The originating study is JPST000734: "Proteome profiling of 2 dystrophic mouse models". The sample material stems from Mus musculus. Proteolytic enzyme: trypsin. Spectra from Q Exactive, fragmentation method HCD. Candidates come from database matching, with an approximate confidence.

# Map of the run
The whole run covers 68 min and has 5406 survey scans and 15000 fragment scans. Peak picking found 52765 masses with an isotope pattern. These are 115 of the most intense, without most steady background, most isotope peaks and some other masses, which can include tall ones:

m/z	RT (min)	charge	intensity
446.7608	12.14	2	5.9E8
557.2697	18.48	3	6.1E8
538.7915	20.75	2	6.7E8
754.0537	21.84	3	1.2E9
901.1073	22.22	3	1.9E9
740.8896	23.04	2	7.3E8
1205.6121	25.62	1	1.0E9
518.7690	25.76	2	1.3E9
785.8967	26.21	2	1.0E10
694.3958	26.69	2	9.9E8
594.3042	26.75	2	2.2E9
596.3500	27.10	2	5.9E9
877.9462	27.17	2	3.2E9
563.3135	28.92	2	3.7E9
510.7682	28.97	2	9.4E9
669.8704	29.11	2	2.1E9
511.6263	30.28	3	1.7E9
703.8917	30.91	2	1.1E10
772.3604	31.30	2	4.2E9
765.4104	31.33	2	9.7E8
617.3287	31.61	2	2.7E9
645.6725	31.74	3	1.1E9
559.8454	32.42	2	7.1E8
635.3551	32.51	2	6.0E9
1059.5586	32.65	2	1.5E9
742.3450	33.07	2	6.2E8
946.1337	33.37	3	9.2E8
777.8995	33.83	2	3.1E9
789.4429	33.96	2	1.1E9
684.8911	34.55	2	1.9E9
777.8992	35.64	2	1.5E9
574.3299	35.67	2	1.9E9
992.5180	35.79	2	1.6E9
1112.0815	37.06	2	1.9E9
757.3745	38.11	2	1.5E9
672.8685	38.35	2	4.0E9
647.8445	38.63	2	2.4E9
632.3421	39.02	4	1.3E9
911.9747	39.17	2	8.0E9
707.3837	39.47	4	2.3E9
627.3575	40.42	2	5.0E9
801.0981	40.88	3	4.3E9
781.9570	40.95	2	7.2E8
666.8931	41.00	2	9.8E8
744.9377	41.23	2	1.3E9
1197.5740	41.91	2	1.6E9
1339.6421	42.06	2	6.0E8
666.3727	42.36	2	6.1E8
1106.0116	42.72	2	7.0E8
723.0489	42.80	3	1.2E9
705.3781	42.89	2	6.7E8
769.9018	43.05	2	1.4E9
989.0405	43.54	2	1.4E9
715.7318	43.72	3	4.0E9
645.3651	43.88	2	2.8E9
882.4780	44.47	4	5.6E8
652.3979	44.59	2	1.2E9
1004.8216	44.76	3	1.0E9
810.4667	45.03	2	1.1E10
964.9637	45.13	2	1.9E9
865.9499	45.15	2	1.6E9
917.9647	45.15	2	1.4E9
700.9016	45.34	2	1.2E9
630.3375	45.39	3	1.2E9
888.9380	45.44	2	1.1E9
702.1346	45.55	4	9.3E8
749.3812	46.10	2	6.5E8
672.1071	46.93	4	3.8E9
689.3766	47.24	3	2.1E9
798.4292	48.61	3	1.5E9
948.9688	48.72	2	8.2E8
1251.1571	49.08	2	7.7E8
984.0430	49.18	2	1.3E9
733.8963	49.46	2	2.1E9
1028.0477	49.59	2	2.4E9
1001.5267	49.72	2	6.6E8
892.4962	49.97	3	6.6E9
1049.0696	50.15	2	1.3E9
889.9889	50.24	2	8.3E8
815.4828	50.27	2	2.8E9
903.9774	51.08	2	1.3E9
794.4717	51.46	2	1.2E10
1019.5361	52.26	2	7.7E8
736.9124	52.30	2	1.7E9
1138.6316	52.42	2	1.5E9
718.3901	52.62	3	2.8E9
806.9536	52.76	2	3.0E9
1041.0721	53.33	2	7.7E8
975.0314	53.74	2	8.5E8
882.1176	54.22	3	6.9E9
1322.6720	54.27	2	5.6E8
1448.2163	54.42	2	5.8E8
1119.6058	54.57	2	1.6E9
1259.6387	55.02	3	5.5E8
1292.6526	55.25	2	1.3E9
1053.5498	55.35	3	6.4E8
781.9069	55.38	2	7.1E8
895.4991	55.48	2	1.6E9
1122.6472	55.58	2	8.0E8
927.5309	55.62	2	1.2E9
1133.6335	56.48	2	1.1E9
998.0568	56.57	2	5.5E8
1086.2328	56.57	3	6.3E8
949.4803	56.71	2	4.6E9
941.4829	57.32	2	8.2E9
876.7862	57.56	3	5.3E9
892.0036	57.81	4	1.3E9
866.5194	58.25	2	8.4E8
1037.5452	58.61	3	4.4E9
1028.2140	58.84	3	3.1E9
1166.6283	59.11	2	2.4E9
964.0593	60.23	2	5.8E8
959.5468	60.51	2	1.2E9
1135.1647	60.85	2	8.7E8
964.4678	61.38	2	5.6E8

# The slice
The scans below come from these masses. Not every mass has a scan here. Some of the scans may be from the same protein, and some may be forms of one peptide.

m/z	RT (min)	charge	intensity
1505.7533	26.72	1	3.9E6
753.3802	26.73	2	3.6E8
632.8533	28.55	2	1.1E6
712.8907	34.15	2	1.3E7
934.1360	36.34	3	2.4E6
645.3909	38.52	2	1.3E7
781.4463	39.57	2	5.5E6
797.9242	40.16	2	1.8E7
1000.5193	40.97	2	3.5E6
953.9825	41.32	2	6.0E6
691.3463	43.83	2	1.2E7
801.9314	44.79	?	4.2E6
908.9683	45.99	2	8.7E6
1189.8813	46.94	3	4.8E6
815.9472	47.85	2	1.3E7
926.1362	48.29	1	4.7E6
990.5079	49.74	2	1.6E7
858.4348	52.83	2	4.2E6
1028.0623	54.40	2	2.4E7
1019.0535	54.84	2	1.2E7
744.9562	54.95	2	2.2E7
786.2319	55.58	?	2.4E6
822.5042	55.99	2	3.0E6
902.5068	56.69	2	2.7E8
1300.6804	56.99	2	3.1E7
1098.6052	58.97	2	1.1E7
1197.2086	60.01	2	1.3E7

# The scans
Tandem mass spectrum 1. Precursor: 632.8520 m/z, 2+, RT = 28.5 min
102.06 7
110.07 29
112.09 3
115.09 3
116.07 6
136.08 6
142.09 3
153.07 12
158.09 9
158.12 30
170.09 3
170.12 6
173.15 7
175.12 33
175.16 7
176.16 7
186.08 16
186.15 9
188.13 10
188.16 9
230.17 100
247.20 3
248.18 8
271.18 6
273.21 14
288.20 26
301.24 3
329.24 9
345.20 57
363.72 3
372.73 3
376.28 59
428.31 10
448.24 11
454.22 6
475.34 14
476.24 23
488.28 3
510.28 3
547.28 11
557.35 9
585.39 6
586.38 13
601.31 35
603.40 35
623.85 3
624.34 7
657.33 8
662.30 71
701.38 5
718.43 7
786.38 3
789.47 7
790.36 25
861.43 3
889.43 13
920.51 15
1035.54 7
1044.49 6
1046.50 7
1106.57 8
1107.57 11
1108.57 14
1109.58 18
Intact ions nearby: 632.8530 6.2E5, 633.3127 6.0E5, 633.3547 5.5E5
Leading candidate: [TMT6plex]-DMAN[Deamidated]QVK[TMT6plex], secure
Annotation:
230.17 intact tag
345.20 b1+
376.28 y1+
448.24 a2+
475.34 y2+
476.24 b2+
547.28 b3+
585.39 y3-H2O+
586.38 y3-NH3+
603.40 y3+
623.85 parent-H2O++
624.34 parent-NH3++
662.30 b4+
718.43 y4+
789.47 y5+
790.36 b5+
861.43 a6+
889.43 b6+
920.51 y6+

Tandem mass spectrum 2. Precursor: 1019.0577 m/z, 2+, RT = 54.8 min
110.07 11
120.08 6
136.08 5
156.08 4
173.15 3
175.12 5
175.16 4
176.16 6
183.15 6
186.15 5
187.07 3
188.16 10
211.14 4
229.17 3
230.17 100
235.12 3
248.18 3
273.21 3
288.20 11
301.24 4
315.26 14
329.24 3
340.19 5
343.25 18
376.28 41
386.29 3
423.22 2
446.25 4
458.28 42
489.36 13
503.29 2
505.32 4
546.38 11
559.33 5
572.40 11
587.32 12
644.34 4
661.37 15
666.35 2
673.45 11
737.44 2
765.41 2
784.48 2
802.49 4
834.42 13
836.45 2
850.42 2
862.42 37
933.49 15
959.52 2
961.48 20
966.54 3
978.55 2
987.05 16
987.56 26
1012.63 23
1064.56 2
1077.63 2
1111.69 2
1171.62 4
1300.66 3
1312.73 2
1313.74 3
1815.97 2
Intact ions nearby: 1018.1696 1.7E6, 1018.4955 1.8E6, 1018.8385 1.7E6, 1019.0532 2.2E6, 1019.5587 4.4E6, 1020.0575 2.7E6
Leading candidate: [TMT6plex]-LDEGW[Dioxidation]VPLETM[Oxidation]IK[TMT6plex], probable
Annotation:
230.17 intact tag
315.26 a1+
340.19 int(PLE)
343.25 b1+
376.28 y1+
458.28 b2+
489.36 y2+
559.33 a3+
572.40 y3-CH4SO+
587.32 b3+
644.34 b4+
673.45 y4-CH4SO+
737.44 y4+
802.49 y5-CH4SO+
834.42 a5+
862.42 b5+
933.49 a6+
961.48 b6+
987.05 parent-CH4SO++
987.56 parent-CH4SO++ isotope
1012.63 y7-CH4SO+
1111.69 y8-CH4SO+
1171.62 b8+
1300.66 b9+

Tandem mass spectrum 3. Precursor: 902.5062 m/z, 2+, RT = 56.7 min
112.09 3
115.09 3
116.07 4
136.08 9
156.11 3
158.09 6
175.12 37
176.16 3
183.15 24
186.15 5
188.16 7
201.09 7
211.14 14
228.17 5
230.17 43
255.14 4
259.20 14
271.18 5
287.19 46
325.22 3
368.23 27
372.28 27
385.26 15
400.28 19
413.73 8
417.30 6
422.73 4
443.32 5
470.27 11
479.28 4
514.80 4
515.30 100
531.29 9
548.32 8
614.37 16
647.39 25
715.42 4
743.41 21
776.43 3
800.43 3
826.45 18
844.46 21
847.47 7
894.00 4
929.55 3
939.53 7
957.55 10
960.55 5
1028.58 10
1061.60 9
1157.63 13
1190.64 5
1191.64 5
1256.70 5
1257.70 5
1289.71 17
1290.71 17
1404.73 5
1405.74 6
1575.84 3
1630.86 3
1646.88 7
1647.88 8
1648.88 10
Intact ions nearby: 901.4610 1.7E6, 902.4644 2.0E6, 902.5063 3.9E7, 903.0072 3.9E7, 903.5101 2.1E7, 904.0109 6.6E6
Leading candidate: [TMT6plex]-GIDVETIAEVYPIR, secure
Annotation:
112.09 R-NH3 immonium
136.08 Y immonium
158.09 y1-NH3+
175.12 y1+
183.15 int(PI-CO)
201.09 int(AE)
211.14 int(PI)
230.17 intact tag
259.20 a1+
271.18 y2-NH3+
287.19 b1+
368.23 y3-NH3+
372.28 a2+
385.26 y3+
400.28 b2+
515.30 b3+
531.29 y4-NH3+
548.32 y4+
614.37 b4+
647.39 y5+
715.42 a5+
743.41 b5+
776.43 y6+
826.45 b6-H2O+
844.46 b6+
847.47 y7+
929.55 a7+
939.53 b7-H2O+
957.55 b7+
960.55 y8+
1028.58 b8+
1061.60 y9+
1157.63 b9+
1190.64 y10+
1191.64 y10+ isotope
1256.70 b10+
1257.70 b10+ isotope
1289.71 y11+
1290.71 y11+ isotope
1404.73 y12+
1405.74 y12+ isotope

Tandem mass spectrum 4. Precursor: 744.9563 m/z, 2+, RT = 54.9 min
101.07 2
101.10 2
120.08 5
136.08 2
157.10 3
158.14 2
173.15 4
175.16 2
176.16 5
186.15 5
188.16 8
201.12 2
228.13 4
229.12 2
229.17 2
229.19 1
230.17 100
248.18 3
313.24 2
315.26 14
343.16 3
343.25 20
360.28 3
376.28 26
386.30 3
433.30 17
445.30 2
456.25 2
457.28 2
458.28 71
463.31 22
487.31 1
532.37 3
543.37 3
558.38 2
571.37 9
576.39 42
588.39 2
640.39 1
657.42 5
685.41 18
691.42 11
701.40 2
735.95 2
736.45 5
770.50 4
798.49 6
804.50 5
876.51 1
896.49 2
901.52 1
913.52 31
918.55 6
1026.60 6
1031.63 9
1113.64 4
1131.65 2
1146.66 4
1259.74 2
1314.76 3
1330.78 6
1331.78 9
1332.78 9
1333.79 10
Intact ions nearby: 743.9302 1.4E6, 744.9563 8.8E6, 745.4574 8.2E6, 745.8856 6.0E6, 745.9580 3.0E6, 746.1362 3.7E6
Leading candidate: [TMT6plex]-LDLNLDLSK[TMT6plex], secure
Annotation:
201.12 int(LS)
228.13 int(LN)
229.12 int(DL)
230.17 intact tag
315.26 a1+
343.16 int(DLN)
343.25 b1+
376.28 y1+
445.30 y2-H2O+
456.25 int(DLNL)
458.28 b2+
463.31 y2+
543.37 a3+
558.38 y3-H2O+
571.37 b3+
576.39 y3+
657.42 a4+
685.41 b4+
691.42 y4+
735.95 parent-H2O++
736.45 parent-NH3++
770.50 a5+
798.49 b5+
804.50 y5+
896.49 b6-NH3+
901.52 y6-NH3+
913.52 b6+
918.55 y6+
1026.60 b7+
1031.63 y7+
1113.64 b8+
1146.66 y8+

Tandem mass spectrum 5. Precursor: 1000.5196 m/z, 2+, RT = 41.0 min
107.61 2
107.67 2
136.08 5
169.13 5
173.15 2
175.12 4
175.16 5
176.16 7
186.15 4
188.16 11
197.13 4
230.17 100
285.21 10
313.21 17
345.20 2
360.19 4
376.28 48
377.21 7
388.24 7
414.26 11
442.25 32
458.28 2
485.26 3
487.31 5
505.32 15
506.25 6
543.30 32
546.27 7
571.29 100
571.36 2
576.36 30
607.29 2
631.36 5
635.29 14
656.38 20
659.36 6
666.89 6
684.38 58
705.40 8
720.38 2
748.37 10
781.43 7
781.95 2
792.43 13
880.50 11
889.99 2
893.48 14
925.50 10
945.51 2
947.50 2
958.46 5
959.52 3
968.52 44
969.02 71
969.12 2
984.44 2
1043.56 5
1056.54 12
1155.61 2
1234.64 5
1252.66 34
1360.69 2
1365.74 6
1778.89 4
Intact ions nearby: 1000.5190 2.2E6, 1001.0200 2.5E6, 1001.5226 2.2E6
Leading candidate: [TMT6plex]-M[Oxidation]EELPVYTSEAEK[TMT6plex], secure
Annotation:
136.08 Y immonium
230.17 intact tag
360.19 int(PVY)
376.28 y1+
377.21 b1+
442.25 b2-CH4SO+
487.31 y2-H2O+
505.32 y2+
506.25 b2+
571.29 b3-CH4SO+
576.36 y3+
607.29 a3+
635.29 b3+
684.38 b4-CH4SO+
705.40 y4+
720.38 a4+
748.37 b4+
781.43 b5-CH4SO+
792.43 y5+
880.50 b6-CH4SO+
893.48 y6+
968.52 parent-CH4SO++
969.02 parent-CH4SO++ isotope
1043.56 b7-CH4SO+
1056.54 y7+
1155.61 y8+
1234.64 y9-H2O+
1252.66 y9+
1360.69 b10-CH4SO+
1365.74 y10+

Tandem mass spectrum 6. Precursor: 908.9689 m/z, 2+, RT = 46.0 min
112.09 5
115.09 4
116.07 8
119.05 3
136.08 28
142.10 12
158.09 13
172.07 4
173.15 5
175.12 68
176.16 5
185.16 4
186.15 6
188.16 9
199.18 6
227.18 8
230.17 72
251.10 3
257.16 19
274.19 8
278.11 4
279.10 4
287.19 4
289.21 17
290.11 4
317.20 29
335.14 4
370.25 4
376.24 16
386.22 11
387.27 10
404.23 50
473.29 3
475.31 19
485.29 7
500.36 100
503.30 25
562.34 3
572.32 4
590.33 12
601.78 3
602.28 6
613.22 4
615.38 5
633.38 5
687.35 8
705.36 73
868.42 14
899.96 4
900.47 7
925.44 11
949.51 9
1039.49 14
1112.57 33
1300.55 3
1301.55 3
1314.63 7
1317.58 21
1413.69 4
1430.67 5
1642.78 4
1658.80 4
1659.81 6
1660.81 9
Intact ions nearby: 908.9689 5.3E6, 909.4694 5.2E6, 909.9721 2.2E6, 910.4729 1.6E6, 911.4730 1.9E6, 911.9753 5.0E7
Leading candidate: [TMT6plex]-SSVSDYGNYDIIVR, secure
Annotation:
112.09 R-NH3 immonium
136.08 Y immonium
158.09 y1-NH3+
172.07 int(GN)
175.12 y1+
199.18 int(II-CO)
227.18 int(II)
230.17 intact tag
251.10 int(DY-CO)
257.16 y2-NH3+
274.19 y2+
278.11 int(NY)
279.10 int(DY)
289.21 a1+
317.20 b1+
335.14 int(YGN)
370.25 y3-NH3+
376.24 a2+
386.22 b2-H2O+
387.27 y3+
404.23 b2+
475.31 a3+
485.29 b3-H2O+
500.36 y4+
503.30 b3+
562.34 a4+
572.32 b4-H2O+
590.33 b4+
615.38 y5+
687.35 b5-H2O+
705.36 b5+
868.42 b6+
899.96 parent-H2O++
900.47 parent-H2O++ isotope
925.44 b7+
949.51 y8+
1039.49 b8+
1112.57 y9+
1300.55 b10-NH3+
1301.55 b10-NH3+ isotope
1314.63 y11+
1317.58 b10+
1413.69 y12+
1430.67 b11+

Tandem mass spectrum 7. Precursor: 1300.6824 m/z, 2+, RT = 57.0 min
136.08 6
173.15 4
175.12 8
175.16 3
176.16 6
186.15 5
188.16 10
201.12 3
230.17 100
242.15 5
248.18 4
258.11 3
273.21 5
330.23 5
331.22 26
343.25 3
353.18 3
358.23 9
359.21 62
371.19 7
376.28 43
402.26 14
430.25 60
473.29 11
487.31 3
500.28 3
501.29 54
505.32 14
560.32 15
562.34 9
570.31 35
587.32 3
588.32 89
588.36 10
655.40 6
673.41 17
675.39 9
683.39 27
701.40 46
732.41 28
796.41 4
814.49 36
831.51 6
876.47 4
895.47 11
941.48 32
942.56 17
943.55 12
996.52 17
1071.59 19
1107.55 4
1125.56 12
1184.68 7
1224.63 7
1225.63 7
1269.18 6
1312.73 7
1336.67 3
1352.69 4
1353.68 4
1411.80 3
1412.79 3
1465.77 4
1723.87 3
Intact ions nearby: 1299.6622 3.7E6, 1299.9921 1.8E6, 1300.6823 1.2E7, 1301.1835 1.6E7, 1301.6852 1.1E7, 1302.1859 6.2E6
Leading candidate: [TMT6plex]-EAASILQELQVETYGSM[Oxidation]EK[TMT6plex], secure
Annotation:
136.08 Y immonium
201.12 int(SI)
230.17 intact tag
242.15 int(LQ)
258.11 int(QE)
331.22 a1+
353.18 int(LQE-H2O)
359.21 b1+
371.19 int(LQE)
376.28 y1+
402.26 a2+
430.25 b2+
473.29 a3+
487.31 y2-H2O+
501.29 b3+
505.32 y2+
560.32 a4+
570.31 b4-H2O+
588.32 b4+
588.36 y3-CH4SO+
673.41 a5+
675.39 y4-CH4SO+
683.39 b5-H2O+
701.40 b5+
732.41 y5-CH4SO+
796.41 y5+
814.49 b6+
895.47 y6-CH4SO+
941.48 y14-H2O++
996.52 y7-CH4SO+
1071.59 b8+
1125.56 y8-CH4SO+
1184.68 b9+
1224.63 y9-CH4SO+
1225.63 y9-CH4SO+ isotope
1312.73 b10+
1352.69 y10-CH4SO+
1353.68 y10-CH4SO+ isotope
1411.80 b11+
1412.79 b11+ isotope
1465.77 y11-CH4SO+

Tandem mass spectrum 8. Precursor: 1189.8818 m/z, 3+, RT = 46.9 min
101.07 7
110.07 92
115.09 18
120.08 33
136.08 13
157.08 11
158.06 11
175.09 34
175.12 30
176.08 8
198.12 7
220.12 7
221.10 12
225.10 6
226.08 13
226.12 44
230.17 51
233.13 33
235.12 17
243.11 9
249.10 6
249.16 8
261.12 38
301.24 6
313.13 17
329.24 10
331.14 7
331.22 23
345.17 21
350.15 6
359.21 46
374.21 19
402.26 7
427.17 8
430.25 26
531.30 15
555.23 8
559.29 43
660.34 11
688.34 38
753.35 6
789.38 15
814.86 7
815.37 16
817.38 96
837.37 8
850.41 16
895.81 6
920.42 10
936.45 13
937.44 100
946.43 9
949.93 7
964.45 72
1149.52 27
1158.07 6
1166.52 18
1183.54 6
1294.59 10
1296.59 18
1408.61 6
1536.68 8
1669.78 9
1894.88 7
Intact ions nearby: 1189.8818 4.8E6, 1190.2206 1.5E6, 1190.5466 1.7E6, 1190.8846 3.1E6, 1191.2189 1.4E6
Leading candidate: [TMT6plex]-EAEEEFW[Oxidation]QNQHPQPYIFPDSPGGTSFER, probable
Annotation:
101.07 Q immonium
110.07 H immonium
120.08 F immonium
136.08 Y immonium
175.12 y1+
226.12 y3++
230.17 intact tag
235.12 int(HP)
243.11 int(QN)
261.12 y4-NH3++
331.14 int(W[Oxidation]Q)
331.22 a1+
350.15 int(FW[Oxidation])
359.21 b1+
374.21 int(PYI)
402.26 a2+
430.25 b2+
531.30 a3+
559.29 b3+
660.34 a4+
688.34 b4+
753.35 y7+
789.38 a5+
817.38 b5+
837.37 b11++
850.41 y8+
936.45 a6+
937.44 y9+
946.43 b6-H2O+
949.93 b13++
964.45 b6+
1149.52 y11+
1166.52 b7+
1294.59 b8+
1296.59 y12+
1408.61 b9+
1536.68 b10+
1669.78 y15+

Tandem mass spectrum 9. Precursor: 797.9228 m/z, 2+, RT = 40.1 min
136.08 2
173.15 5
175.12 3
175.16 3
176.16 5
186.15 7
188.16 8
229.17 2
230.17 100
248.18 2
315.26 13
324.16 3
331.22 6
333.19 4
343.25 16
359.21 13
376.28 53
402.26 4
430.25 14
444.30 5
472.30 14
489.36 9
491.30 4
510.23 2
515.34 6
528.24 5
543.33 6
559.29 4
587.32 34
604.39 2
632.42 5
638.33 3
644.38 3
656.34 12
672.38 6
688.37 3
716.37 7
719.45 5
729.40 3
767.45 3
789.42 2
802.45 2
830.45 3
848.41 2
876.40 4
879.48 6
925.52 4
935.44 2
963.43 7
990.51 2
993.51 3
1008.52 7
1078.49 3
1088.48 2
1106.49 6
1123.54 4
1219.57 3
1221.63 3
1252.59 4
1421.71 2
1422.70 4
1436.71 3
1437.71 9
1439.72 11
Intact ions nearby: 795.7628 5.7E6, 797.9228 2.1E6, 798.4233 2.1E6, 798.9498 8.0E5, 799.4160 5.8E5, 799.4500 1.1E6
Leading candidate: [TMT6plex]-LEDEC[Carbamidomethyl]TELK[TMT6plex], secure
Annotation:
230.17 intact tag
315.26 a1+
343.25 b1+
376.28 y1+
444.30 a2+
472.30 b2+
489.36 y2+
587.32 b3+
688.37 a4+
716.37 b4+
719.45 y4+
848.41 a5+
876.40 b5+
879.48 y5+
990.51 y6-H2O+
1008.52 y6+
1078.49 a7+
1088.48 b7-H2O+
1106.49 b7+
1123.54 y7+
1219.57 b8+
1252.59 y8+

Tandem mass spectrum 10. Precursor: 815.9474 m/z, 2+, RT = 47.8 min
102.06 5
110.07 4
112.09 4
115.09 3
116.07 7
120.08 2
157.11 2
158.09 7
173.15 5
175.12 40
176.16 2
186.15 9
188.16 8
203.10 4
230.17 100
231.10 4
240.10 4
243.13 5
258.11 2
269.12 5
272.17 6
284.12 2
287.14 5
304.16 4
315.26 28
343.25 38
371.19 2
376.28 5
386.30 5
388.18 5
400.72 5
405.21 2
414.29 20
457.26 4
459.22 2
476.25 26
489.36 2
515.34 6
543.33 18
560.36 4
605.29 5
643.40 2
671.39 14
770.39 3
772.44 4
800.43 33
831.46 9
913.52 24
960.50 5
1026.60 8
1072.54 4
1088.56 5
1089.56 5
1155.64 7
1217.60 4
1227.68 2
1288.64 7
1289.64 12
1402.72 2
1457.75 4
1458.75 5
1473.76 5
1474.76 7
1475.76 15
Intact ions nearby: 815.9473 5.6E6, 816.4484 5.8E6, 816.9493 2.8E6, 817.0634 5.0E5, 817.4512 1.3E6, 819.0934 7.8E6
Leading candidate: [TMT6plex]-LAEQELLEATER, secure
Annotation:
102.06 E immonium
112.09 R-NH3 immonium
157.11 y1-H2O+
158.09 y1-NH3+
175.12 y1+
203.10 int(TE-CO)
230.17 intact tag
231.10 int(TE)
240.10 int(EQ-H2O)
243.13 int(EL)
258.11 int(EQ)
287.14 y2-NH3+
304.16 y2+
315.26 a1+
343.25 b1+
371.19 int(QEL)
386.30 a2+
388.18 y3-NH3+
405.21 y3+
414.29 b2+
459.22 y4-NH3+
476.25 y4+
515.34 a3+
543.33 b3+
605.29 y5+
643.40 a4+
671.39 b4+
772.44 a5+
800.43 b5+
831.46 y7+
913.52 b6+
960.50 y8+
1026.60 b7+
1088.56 y9+
1089.56 y9+ isotope
1155.64 b8+
1217.60 y10+
1288.64 y11+

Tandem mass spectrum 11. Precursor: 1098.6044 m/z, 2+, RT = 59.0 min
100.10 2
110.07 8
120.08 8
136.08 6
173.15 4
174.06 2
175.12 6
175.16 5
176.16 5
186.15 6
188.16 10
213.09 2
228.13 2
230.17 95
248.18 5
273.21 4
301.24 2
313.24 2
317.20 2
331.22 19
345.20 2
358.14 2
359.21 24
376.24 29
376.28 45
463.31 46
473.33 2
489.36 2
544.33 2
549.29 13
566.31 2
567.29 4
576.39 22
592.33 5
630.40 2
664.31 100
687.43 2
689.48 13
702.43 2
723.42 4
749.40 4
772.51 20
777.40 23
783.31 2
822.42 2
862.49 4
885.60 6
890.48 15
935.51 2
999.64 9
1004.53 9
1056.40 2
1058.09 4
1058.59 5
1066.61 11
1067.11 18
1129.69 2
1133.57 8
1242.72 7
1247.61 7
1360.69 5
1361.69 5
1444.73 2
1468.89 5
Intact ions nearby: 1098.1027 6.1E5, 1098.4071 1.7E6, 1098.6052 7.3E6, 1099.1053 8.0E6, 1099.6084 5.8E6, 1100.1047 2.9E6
Leading candidate: [TMT6plex]-EW[Trp->Kynurenin]DLLNENIM[Oxidation]LLSK[TMT6plex], probable
Annotation:
228.13 int(LN)
230.17 intact tag
331.22 a1+
358.14 int(NEN)
359.21 b1+
376.28 y1+
463.31 y2+
549.29 b2+
576.39 y3+
664.31 b3+
689.48 y4+
749.40 a4+
772.51 y5-CH4SO+
777.40 b4+
862.49 a5+
885.60 y6-CH4SO+
890.48 b5+
999.64 y7-CH4SO+
1004.53 b6+
1066.61 parent-CH4SO++
1067.11 parent-CH4SO++ isotope
1133.57 b7+
1242.72 y9-CH4SO+
1247.61 b8+
1360.69 b9+
1361.69 b9+ isotope
1468.89 y11-CH4SO+

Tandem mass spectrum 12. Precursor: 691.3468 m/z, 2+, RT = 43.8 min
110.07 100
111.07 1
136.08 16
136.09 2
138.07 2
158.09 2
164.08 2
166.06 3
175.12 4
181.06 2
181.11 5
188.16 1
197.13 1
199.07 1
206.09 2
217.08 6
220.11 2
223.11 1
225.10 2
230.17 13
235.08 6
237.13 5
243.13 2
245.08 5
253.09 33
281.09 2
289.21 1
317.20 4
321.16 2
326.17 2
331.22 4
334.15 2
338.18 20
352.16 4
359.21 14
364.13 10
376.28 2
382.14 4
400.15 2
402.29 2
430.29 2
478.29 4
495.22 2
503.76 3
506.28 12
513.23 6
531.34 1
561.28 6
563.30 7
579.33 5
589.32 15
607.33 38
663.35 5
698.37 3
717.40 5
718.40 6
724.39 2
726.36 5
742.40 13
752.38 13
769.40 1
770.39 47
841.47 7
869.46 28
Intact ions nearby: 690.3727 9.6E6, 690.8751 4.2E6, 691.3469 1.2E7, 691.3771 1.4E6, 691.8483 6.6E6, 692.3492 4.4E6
Leading candidate: [TMT6plex]-EFTYVHDEL, secure
Annotation:
110.07 H immonium
136.08 Y immonium
217.08 int(DE-CO)
225.10 int(HD-CO)
230.17 intact tag
237.13 int(VH)
243.13 y2-H2O+
245.08 int(DE)
253.09 int(HD)
331.22 a1+
352.16 int(VHD)
359.21 b1+
364.13 int(HDE-H2O)
382.14 int(HDE)
478.29 a2+
495.22 y4-H2O+
503.76 b6++
506.28 b2+
513.23 y4+
561.28 b7++
579.33 a3+
589.32 b3-H2O+
607.33 b3+
742.40 a4+
752.38 b4-H2O+
770.39 b4+
841.47 a5+
869.46 b5+

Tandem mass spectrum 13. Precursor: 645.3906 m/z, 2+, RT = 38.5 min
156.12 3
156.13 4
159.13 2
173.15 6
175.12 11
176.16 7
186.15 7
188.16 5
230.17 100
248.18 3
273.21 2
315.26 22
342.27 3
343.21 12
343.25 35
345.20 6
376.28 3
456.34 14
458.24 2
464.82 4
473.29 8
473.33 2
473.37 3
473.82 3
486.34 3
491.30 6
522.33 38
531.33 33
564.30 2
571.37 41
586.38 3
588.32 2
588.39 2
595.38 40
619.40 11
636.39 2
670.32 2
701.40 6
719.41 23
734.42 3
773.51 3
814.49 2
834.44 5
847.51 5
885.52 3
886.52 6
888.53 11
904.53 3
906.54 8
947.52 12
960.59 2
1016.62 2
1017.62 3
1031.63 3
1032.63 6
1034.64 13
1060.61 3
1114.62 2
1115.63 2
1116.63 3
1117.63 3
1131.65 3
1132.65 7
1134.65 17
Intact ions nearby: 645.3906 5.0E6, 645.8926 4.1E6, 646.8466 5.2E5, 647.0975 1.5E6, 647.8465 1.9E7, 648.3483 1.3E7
Leading candidate: [TMT6plex]-LLDLDDK[TMT6plex], outside chance or [TMT6plex]-LIDIDDK[TMT6plex], outside chance
Annotation for the first candidate:
230.17 intact tag
315.26 a1+
343.25 b1+
376.28 y1+
456.34 b2+
473.29 y2-H2O+
491.30 y2+
571.37 b3+
588.32 y3-H2O+
636.39 parent-H2O++
701.40 y4-H2O+
719.41 y4+
834.44 y5+
947.52 y6+

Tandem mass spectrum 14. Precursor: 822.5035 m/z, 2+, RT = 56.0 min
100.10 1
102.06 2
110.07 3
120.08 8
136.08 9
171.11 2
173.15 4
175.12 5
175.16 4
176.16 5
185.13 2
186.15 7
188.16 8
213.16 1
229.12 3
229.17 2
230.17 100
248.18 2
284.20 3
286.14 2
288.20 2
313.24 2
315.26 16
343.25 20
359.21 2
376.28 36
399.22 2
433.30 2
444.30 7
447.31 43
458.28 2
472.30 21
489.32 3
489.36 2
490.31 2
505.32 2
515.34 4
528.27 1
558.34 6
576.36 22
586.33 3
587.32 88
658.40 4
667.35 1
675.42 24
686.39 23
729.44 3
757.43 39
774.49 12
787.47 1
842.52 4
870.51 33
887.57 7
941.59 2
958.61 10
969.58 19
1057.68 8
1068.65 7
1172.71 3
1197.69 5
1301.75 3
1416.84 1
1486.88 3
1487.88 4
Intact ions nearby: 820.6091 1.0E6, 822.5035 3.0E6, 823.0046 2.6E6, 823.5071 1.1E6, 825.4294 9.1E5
Leading candidate: [TMT6plex]-LEDVALVVEAK[TMT6plex], secure
Annotation:
102.06 E immonium
171.11 int(VA)
185.13 int(AL)
213.16 int(LV)
229.12 int(VE)
230.17 intact tag
284.20 int(VAL)
286.14 int(DVA)
315.26 a1+
343.25 b1+
376.28 y1+
399.22 int(DVAL)
444.30 a2+
447.31 y2+
472.30 b2+
558.34 y3-H2O+
576.36 y3+
587.32 b3+
658.40 y4-NH3+
675.42 y4+
686.39 b4+
729.44 a5+
757.43 b5+
774.49 y5+
842.52 a6+
870.51 b6+
887.57 y6+
941.59 y7-NH3+
958.61 y7+
969.58 b7+
1057.68 y8+
1068.65 b8+
1172.71 y9+
1197.69 b9+
1301.75 y10+

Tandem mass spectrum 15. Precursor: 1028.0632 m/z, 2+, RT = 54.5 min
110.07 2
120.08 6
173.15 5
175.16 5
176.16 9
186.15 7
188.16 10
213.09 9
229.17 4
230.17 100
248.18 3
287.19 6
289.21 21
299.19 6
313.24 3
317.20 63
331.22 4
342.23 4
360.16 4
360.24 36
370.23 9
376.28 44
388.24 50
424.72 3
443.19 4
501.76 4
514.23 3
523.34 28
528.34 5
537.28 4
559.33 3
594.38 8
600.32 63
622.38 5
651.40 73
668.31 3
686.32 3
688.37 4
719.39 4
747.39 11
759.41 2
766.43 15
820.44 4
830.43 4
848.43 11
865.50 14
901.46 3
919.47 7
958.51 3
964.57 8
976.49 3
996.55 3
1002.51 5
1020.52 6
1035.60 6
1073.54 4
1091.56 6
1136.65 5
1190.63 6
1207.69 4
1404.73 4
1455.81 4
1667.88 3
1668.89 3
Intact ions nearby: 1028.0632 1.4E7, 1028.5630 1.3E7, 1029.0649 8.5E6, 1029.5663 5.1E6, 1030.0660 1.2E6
Leading candidate: [TMT6plex]-SAPDFTATAVVDGAFK[TMT6plex], secure
Annotation:
120.08 F immonium
213.09 int(PD)
230.17 intact tag
289.21 a1+
317.20 b1+
360.16 int(PDF)
360.24 a2+
370.23 b2-H2O+
376.28 y1+
388.24 b2+
523.34 y2+
594.38 y3+
600.32 b4+
651.40 y4+
719.39 a5+
747.39 b5+
766.43 y5+
820.44 a6+
848.43 b6+
865.50 y6+
901.46 b7-H2O+
919.47 b7+
964.57 y7+
1002.51 b8-H2O+
1020.52 b8+
1035.60 y8+
1073.54 b9-H2O+
1091.56 b9+
1136.65 y9+
1190.63 b10+
1207.69 y10+
1404.73 b12+
1455.81 y12+
1667.88 y14+
1668.89 y14+ isotope
Likely co-fragmented peptide: [TMT6plex]-TVEEAAQLALDYM[Oxidation]K[TMT6plex], charge 2, m/z 1028.56; its peaks: b3+ 559.33, b4+ 688.37, b5+ 759.41, b7+ 958.51

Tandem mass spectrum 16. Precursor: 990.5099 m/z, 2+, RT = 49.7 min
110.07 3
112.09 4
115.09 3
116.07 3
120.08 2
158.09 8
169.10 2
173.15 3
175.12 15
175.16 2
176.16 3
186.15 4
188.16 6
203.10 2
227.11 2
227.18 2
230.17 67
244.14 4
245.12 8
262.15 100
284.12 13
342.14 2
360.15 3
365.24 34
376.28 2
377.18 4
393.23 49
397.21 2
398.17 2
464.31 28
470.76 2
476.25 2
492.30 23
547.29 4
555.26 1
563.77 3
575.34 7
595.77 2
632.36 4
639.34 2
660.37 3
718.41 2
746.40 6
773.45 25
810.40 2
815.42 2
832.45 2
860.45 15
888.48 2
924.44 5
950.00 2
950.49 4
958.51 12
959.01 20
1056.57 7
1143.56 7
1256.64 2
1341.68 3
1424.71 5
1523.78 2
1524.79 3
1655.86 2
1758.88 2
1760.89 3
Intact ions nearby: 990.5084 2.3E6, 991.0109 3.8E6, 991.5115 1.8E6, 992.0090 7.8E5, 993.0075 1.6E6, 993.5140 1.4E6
Leading candidate: [TMT6plex]-YVM[Oxidation]GNNPADLLAVDSR, secure
Annotation:
112.09 R-NH3 immonium
158.09 y1-NH3+
169.10 int(PA)
175.12 y1+
227.18 int(LL)
230.17 intact tag
244.14 y2-H2O+
245.12 y2-NH3+
262.15 y2+
284.12 int(PAD)
360.15 y3-NH3+
365.24 a1+
377.18 y3+
393.23 b1+
397.21 int(PADL)
398.17 int(NPAD)
464.31 a2+
476.25 y4+
492.30 b2+
547.29 y5+
575.34 b3-CH4SO+
632.36 b4-CH4SO+
639.34 b3+
660.37 y6+
746.40 b5-CH4SO+
773.45 y7+
810.40 b5+
860.45 b6-CH4SO+
888.48 y8+
924.44 b6+
958.51 parent-CH4SO++
959.01 parent-CH4SO++ isotope
1056.57 y10+
1143.56 b9-CH4SO+
1256.64 b10-CH4SO+
1341.68 y13+
1424.71 y14-CH4SO+
1523.78 y15-CH4SO+
1524.79 y15-CH4SO+ isotope

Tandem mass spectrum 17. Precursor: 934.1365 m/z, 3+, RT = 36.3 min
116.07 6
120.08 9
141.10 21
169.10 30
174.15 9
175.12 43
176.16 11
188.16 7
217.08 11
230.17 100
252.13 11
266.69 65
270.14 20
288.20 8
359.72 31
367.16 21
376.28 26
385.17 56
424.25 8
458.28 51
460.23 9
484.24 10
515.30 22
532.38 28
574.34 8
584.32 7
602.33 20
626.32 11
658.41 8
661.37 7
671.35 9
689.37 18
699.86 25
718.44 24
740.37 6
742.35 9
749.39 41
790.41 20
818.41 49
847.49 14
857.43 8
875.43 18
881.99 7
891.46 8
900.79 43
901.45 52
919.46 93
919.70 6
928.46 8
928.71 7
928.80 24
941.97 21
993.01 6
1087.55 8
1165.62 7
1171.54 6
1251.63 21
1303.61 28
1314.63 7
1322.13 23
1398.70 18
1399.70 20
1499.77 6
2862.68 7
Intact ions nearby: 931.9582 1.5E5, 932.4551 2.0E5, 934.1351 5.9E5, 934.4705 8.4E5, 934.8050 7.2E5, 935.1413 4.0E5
Leading candidate: [TMT6plex]-K[Succinyl]GSSETPATDVFSSTEEGEK[TMT6plex]R, probable
Annotation:
120.08 F immonium
141.10 int(PA-CO)
169.10 int(PA)
175.12 y1+
217.08 int(SE)
230.17 intact tag
252.13 int(TPA-H2O)
266.69 y2++
270.14 int(TPA)
359.72 y4++
385.17 int(PATD)
424.25 y5++
458.28 b1+
460.23 b6++
484.24 int(PATDV)
515.30 b2+
532.38 y2+
574.34 a3+
584.32 b3-H2O+
602.33 b3+
626.32 y9++
671.35 b4-H2O+
689.37 b4+
699.86 y10++
718.44 y4+
749.39 y11++
790.41 a5+
818.41 b5+
847.49 y5+
857.43 y13++
891.46 a6+
901.45 b6-H2O+
919.46 b6+
928.46 parent-NH3+++
928.80 parent-NH3+++ isotope
1087.55 b8+
1251.63 y9+
1303.61 b10+
1398.70 y10+
1399.70 y10+ isotope

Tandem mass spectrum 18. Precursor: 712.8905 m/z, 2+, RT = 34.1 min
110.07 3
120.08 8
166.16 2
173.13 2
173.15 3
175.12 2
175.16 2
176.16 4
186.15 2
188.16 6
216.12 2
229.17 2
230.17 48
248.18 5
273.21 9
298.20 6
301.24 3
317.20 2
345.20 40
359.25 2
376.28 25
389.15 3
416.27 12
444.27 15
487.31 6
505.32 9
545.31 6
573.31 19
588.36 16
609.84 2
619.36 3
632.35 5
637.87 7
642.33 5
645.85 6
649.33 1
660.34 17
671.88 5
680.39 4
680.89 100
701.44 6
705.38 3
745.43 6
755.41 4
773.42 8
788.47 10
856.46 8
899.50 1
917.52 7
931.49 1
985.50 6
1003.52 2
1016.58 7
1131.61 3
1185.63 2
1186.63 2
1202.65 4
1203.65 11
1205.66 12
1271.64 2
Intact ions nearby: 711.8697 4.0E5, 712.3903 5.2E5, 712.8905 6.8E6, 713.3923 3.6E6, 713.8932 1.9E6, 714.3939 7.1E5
Leading candidate: [TMT6plex]-DVESLM[Oxidation]EK[TMT6plex], secure
Annotation:
230.17 intact tag
317.20 a1+
345.20 b1+
359.25 y1-NH3+
376.28 y1+
416.27 a2+
444.27 b2+
487.31 y2-H2O+
505.32 y2+
545.31 a3+
573.31 b3+
588.36 y3-CH4SO+
632.35 a4+
642.33 b4-H2O+
660.34 b4+
680.89 parent-CH4SO++
701.44 y4-CH4SO+
745.43 a5+
755.41 b5-H2O+
773.42 b5+
788.47 y5-CH4SO+
856.46 b6-CH4SO+
917.52 y6-CH4SO+
985.50 b7-CH4SO+
1016.58 y7-CH4SO+

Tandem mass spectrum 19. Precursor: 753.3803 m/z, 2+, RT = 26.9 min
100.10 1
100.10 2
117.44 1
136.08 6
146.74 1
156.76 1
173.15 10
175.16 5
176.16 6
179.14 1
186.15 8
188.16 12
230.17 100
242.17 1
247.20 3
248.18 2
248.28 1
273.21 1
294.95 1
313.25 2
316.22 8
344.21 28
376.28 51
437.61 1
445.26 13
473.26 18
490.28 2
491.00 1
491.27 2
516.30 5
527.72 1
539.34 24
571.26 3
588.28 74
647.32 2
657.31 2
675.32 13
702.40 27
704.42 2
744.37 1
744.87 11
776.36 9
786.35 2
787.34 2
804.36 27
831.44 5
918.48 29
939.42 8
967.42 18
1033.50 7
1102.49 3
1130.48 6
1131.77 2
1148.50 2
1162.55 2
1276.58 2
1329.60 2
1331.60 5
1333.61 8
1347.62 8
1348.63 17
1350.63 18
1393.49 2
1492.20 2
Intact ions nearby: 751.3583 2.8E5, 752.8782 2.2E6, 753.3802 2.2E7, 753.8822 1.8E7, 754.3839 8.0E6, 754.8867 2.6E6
Leading candidate: [TMT6plex]-NEDSEYYK[TMT6plex], secure
Annotation:
136.08 Y immonium
230.17 intact tag
316.22 a1+
344.21 b1+
376.28 y1+
445.26 a2+
473.26 b2+
539.34 y2+
571.26 b3-NH3+
588.28 b3+
647.32 a4+
675.32 b4+
702.40 y3+
744.37 parent-H2O++
744.87 parent-NH3++
776.36 a5+
786.35 b5-H2O+
787.34 b5-NH3+
804.36 b5+
831.44 y4+
918.48 y5+
939.42 a6+
967.42 b6+
1033.50 y6+
1102.49 a7+
1130.48 b7+
1162.55 y7+

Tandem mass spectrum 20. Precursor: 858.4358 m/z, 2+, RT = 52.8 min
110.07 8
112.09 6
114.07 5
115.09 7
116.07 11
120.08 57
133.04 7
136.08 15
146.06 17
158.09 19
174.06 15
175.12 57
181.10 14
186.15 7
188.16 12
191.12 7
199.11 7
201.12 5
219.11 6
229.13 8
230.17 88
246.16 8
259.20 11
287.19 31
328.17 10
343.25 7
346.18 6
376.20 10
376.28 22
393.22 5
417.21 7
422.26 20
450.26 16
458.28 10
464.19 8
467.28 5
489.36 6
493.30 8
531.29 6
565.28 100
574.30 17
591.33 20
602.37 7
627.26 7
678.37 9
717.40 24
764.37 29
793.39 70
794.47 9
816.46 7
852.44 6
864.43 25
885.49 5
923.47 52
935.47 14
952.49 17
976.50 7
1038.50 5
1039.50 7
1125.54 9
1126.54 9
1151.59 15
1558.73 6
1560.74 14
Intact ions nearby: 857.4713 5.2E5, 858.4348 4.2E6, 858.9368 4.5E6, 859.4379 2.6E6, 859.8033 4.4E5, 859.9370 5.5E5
Leading candidate: [TMT6plex]-GYDLDAAW[Trp->Kynurenin]PTFAR, probable
Annotation:
112.09 R-NH3 immonium
120.08 F immonium
136.08 Y immonium
158.09 y1-NH3+
175.12 y1+
181.10 int(PT-H2O)
191.12 int(FA-CO)
199.11 int(PT)
219.11 int(FA)
229.13 y2-NH3+
230.17 intact tag
246.16 y2+
259.20 a1+
287.19 b1+
328.17 int(PTF-H2O)
346.18 int(PTF)
376.20 y3-NH3+
393.22 y3+
417.21 int(PTFA)
422.26 a2+
450.26 b2+
565.28 b3+
574.30 y5-NH3+
591.33 y5+
678.37 b4+
764.37 y6-NH3+
793.39 b5+
852.44 y7+
864.43 b6+
923.47 y8+
935.47 b7+
1038.50 y9+
1125.54 b8+
1126.54 b8+ isotope
1151.59 y10+

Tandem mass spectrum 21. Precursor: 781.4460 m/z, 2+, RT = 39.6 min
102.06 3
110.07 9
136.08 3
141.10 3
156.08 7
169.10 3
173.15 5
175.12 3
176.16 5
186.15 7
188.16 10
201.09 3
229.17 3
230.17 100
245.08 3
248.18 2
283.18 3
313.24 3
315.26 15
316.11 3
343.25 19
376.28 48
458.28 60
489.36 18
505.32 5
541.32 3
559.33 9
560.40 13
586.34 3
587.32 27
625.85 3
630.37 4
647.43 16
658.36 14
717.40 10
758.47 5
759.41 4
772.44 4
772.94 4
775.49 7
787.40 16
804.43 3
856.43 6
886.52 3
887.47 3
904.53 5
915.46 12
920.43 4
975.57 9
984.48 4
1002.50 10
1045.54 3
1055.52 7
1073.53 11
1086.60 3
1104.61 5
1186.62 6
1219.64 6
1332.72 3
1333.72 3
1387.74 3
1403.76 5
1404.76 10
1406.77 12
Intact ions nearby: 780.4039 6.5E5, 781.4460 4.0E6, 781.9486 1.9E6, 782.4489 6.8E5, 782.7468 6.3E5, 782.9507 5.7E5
Leading candidate: [TMT6plex]-LDEAEQSALK[TMT6plex], favoured
Annotation:
102.06 E immonium
201.09 int(EA)
230.17 intact tag
245.08 int(DE)
315.26 a1+
316.11 int(DEA)
343.25 b1+
376.28 y1+
458.28 b2+
489.36 y2+
559.33 a3+
560.40 y3+
587.32 b3+
630.37 a4+
647.43 y4+
658.36 b4+
758.47 y5-NH3+
759.41 a5+
772.44 parent-H2O++
772.94 parent-H2O++ isotope
775.49 y5+
787.40 b5+
886.52 y6-H2O+
887.47 a6+
904.53 y6+
915.46 b6+
975.57 y7+
984.48 b7-H2O+
1002.50 b7+
1045.54 a8+
1055.52 b8-H2O+
1073.53 b8+
1086.60 y8-H2O+
1104.61 y8+
1186.62 b9+
1219.64 y9+

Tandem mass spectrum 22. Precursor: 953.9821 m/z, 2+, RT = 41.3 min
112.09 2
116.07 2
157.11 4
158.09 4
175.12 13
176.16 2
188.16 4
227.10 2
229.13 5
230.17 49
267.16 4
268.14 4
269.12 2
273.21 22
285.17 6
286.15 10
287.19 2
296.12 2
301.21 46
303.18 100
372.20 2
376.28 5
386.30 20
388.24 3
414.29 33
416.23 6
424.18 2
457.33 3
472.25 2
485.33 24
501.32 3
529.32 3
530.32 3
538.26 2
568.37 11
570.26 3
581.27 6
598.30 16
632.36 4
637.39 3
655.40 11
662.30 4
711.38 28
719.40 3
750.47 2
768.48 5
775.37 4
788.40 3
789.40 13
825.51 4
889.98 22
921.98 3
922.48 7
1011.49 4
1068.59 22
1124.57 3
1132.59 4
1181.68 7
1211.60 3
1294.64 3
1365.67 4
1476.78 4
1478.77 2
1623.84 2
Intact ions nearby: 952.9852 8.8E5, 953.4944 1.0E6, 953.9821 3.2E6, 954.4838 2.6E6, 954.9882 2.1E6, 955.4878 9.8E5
Leading candidate: [TMT6plex]-AIAM[Oxidation]SLGQDIPM[Oxidation]DQR, secure
Annotation:
112.09 R-NH3 immonium
157.11 y1-H2O+
158.09 y1-NH3+
175.12 y1+
230.17 intact tag
273.21 a1+
285.17 y2-H2O+
286.15 y2-NH3+
301.21 b1+
303.18 y2+
386.30 a2+
414.29 b2+
457.33 a3+
485.33 b3+
568.37 b4-CH4SO+
598.30 y5-CH4SO+
632.36 b4+
655.40 b5-CH4SO+
662.30 y5+
711.38 y6-CH4SO+
719.40 b5+
768.48 b6-CH4SO+
775.37 y6+
825.51 b7-CH4SO+
921.98 parent-CH4SO++
922.48 parent-CH4SO++ isotope
1011.49 y9-CH4SO+
1068.59 b9-CH4SO+
1124.57 y10-CH4SO+
1132.59 b9+
1181.68 b10-CH4SO+
1211.60 y11-CH4SO+

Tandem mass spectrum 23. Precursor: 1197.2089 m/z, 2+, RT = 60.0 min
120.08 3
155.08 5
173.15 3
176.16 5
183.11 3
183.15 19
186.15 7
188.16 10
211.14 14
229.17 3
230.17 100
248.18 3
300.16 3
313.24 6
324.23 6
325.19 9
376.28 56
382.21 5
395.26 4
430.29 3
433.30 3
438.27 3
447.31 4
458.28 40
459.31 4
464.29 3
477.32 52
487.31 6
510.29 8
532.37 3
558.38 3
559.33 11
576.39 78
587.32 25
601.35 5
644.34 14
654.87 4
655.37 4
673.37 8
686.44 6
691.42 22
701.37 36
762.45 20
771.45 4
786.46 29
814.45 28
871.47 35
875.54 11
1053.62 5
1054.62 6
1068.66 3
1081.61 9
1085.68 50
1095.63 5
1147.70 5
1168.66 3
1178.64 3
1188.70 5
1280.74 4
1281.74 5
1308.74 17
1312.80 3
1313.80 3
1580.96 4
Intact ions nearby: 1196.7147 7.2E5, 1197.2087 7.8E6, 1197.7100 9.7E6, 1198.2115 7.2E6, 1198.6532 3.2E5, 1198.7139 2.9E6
Leading candidate: [TMT6plex]-K[Succinyl]EGGLGPLNIPLLADVTK[TMT6plex], probable
Annotation:
155.08 int(GP)
183.15 int(PL-CO)
211.14 int(PL)
230.17 intact tag
300.16 int(LAD)
324.23 int(IPL)
325.19 int(PLN)
376.28 y1+
382.21 int(GPLN)
395.26 int(PLLA)
430.29 a1+
438.27 int(PLNI)
458.28 b1+
459.31 y2-H2O+
477.32 y2+
510.29 int(PLLAD)
558.38 y3-H2O+
559.33 a2+
576.39 y3+
587.32 b2+
644.34 b3+
654.87 b10++
655.37 b10++ isotope
673.37 a4+
691.42 y4+
701.37 b4+
762.45 y5+
786.46 a5+
814.45 b5+
871.47 b6+
875.54 y6+
1053.62 a8+
1054.62 a8+ isotope
1081.61 b8+
1085.68 y8+
1188.70 parent-NH3++
1280.74 a10+
1281.74 a10+ isotope
1308.74 b10+
1312.80 y10+
1313.80 y10+ isotope

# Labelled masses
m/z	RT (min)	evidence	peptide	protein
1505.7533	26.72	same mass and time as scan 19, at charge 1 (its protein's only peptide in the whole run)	[TMT6plex]-NEDSEYYK[TMT6plex]	Casq2 (rests on one peptide)
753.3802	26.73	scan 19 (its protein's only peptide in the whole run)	[TMT6plex]-NEDSEYYK[TMT6plex]	Casq2 (rests on one peptide)
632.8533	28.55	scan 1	[TMT6plex]-DMAN[Deamidated]QVK[TMT6plex]	Park7
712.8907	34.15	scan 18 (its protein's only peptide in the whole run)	[TMT6plex]-DVESLM[Oxidation]EK[TMT6plex]	Ccdc91 (rests on one peptide)
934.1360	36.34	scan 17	[TMT6plex]-K[Succinyl]GSSETPATDVFSSTEEGEK[TMT6plex]R	Psmd12
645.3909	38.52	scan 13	[TMT6plex]-LLDLDDK[TMT6plex] (only a guess)	Dysf (or a close relative), if the peptide is right
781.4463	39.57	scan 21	[TMT6plex]-LDEAEQSALK[TMT6plex] (uncertain)	-
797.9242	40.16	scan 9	[TMT6plex]-LEDEC[Carbamidomethyl]TELK[TMT6plex]	Myh7b
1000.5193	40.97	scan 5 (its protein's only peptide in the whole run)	[TMT6plex]-M[Oxidation]EELPVYTSEAEK[TMT6plex]	Cfap36 (rests on one peptide)
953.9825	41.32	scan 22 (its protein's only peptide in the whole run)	[TMT6plex]-AIAM[Oxidation]SLGQDIPM[Oxidation]DQR	Huwe1 (rests on one peptide)
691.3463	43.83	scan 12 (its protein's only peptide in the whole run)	[TMT6plex]-EFTYVHDEL	Fkbp14 (rests on one peptide)
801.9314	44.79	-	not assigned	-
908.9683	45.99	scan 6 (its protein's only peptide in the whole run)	[TMT6plex]-SSVSDYGNYDIIVR	S1pr1 (rests on one peptide)
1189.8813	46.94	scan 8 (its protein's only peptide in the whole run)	[TMT6plex]-EAEEEFW[Oxidation]QNQHPQPYIFPDSPGGTSFER	Ndufb9 (rests on one peptide)
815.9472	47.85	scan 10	[TMT6plex]-LAEQELLEATER	Myh7b
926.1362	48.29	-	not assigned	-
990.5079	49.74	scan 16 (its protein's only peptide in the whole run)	[TMT6plex]-YVM[Oxidation]GNNPADLLAVDSR	DSG1 of Homo sapiens, a contaminant (rests on one peptide)
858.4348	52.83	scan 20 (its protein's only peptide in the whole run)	[TMT6plex]-GYDLDAAW[Trp->Kynurenin]PTFAR	Fyco1 (rests on one peptide)
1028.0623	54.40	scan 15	[TMT6plex]-SAPDFTATAVVDGAFK[TMT6plex]	Prdx2
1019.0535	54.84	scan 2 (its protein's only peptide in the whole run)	[TMT6plex]-LDEGW[Dioxidation]VPLETM[Oxidation]IK[TMT6plex]	Ssb (rests on one peptide)
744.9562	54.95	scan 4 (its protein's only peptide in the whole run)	[TMT6plex]-LDLNLDLSK[TMT6plex]	Ndufv3 (rests on one peptide)
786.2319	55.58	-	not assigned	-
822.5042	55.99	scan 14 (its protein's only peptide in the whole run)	[TMT6plex]-LEDVALVVEAK[TMT6plex]	Xpnpep2 (rests on one peptide)
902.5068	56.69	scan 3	[TMT6plex]-GIDVETIAEVYPIR	Phka1
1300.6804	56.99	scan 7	[TMT6plex]-EAASILQELQVETYGSM[Oxidation]EK[TMT6plex]	Psmd12
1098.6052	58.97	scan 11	[TMT6plex]-EW[Trp->Kynurenin]DLLNENIM[Oxidation]LLSK[TMT6plex]	Psmd12
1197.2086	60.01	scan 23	[TMT6plex]-K[Succinyl]EGGLGPLNIPLLADVTK[TMT6plex]	Prdx2

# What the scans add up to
- Scans 7, 11 and 17: 3 peptides of 26S proteasome non-ATPase regulatory subunit 12 (Psmd12, Q9D8W5). These scans cover residues 79-92, 161-179 and 330-350 of its 456 residues.
- Scans 9 and 10: 2 peptides of Myosin-7B (Myh7b, A2AQP0). These scans cover residues 950-958 and 1708-1719 of its 1941 residues.
- Scans 15 and 23: 2 peptides of Peroxiredoxin-2 (Prdx2, Q61171). These scans cover residues 11-26 and 92-109 of its 198 residues.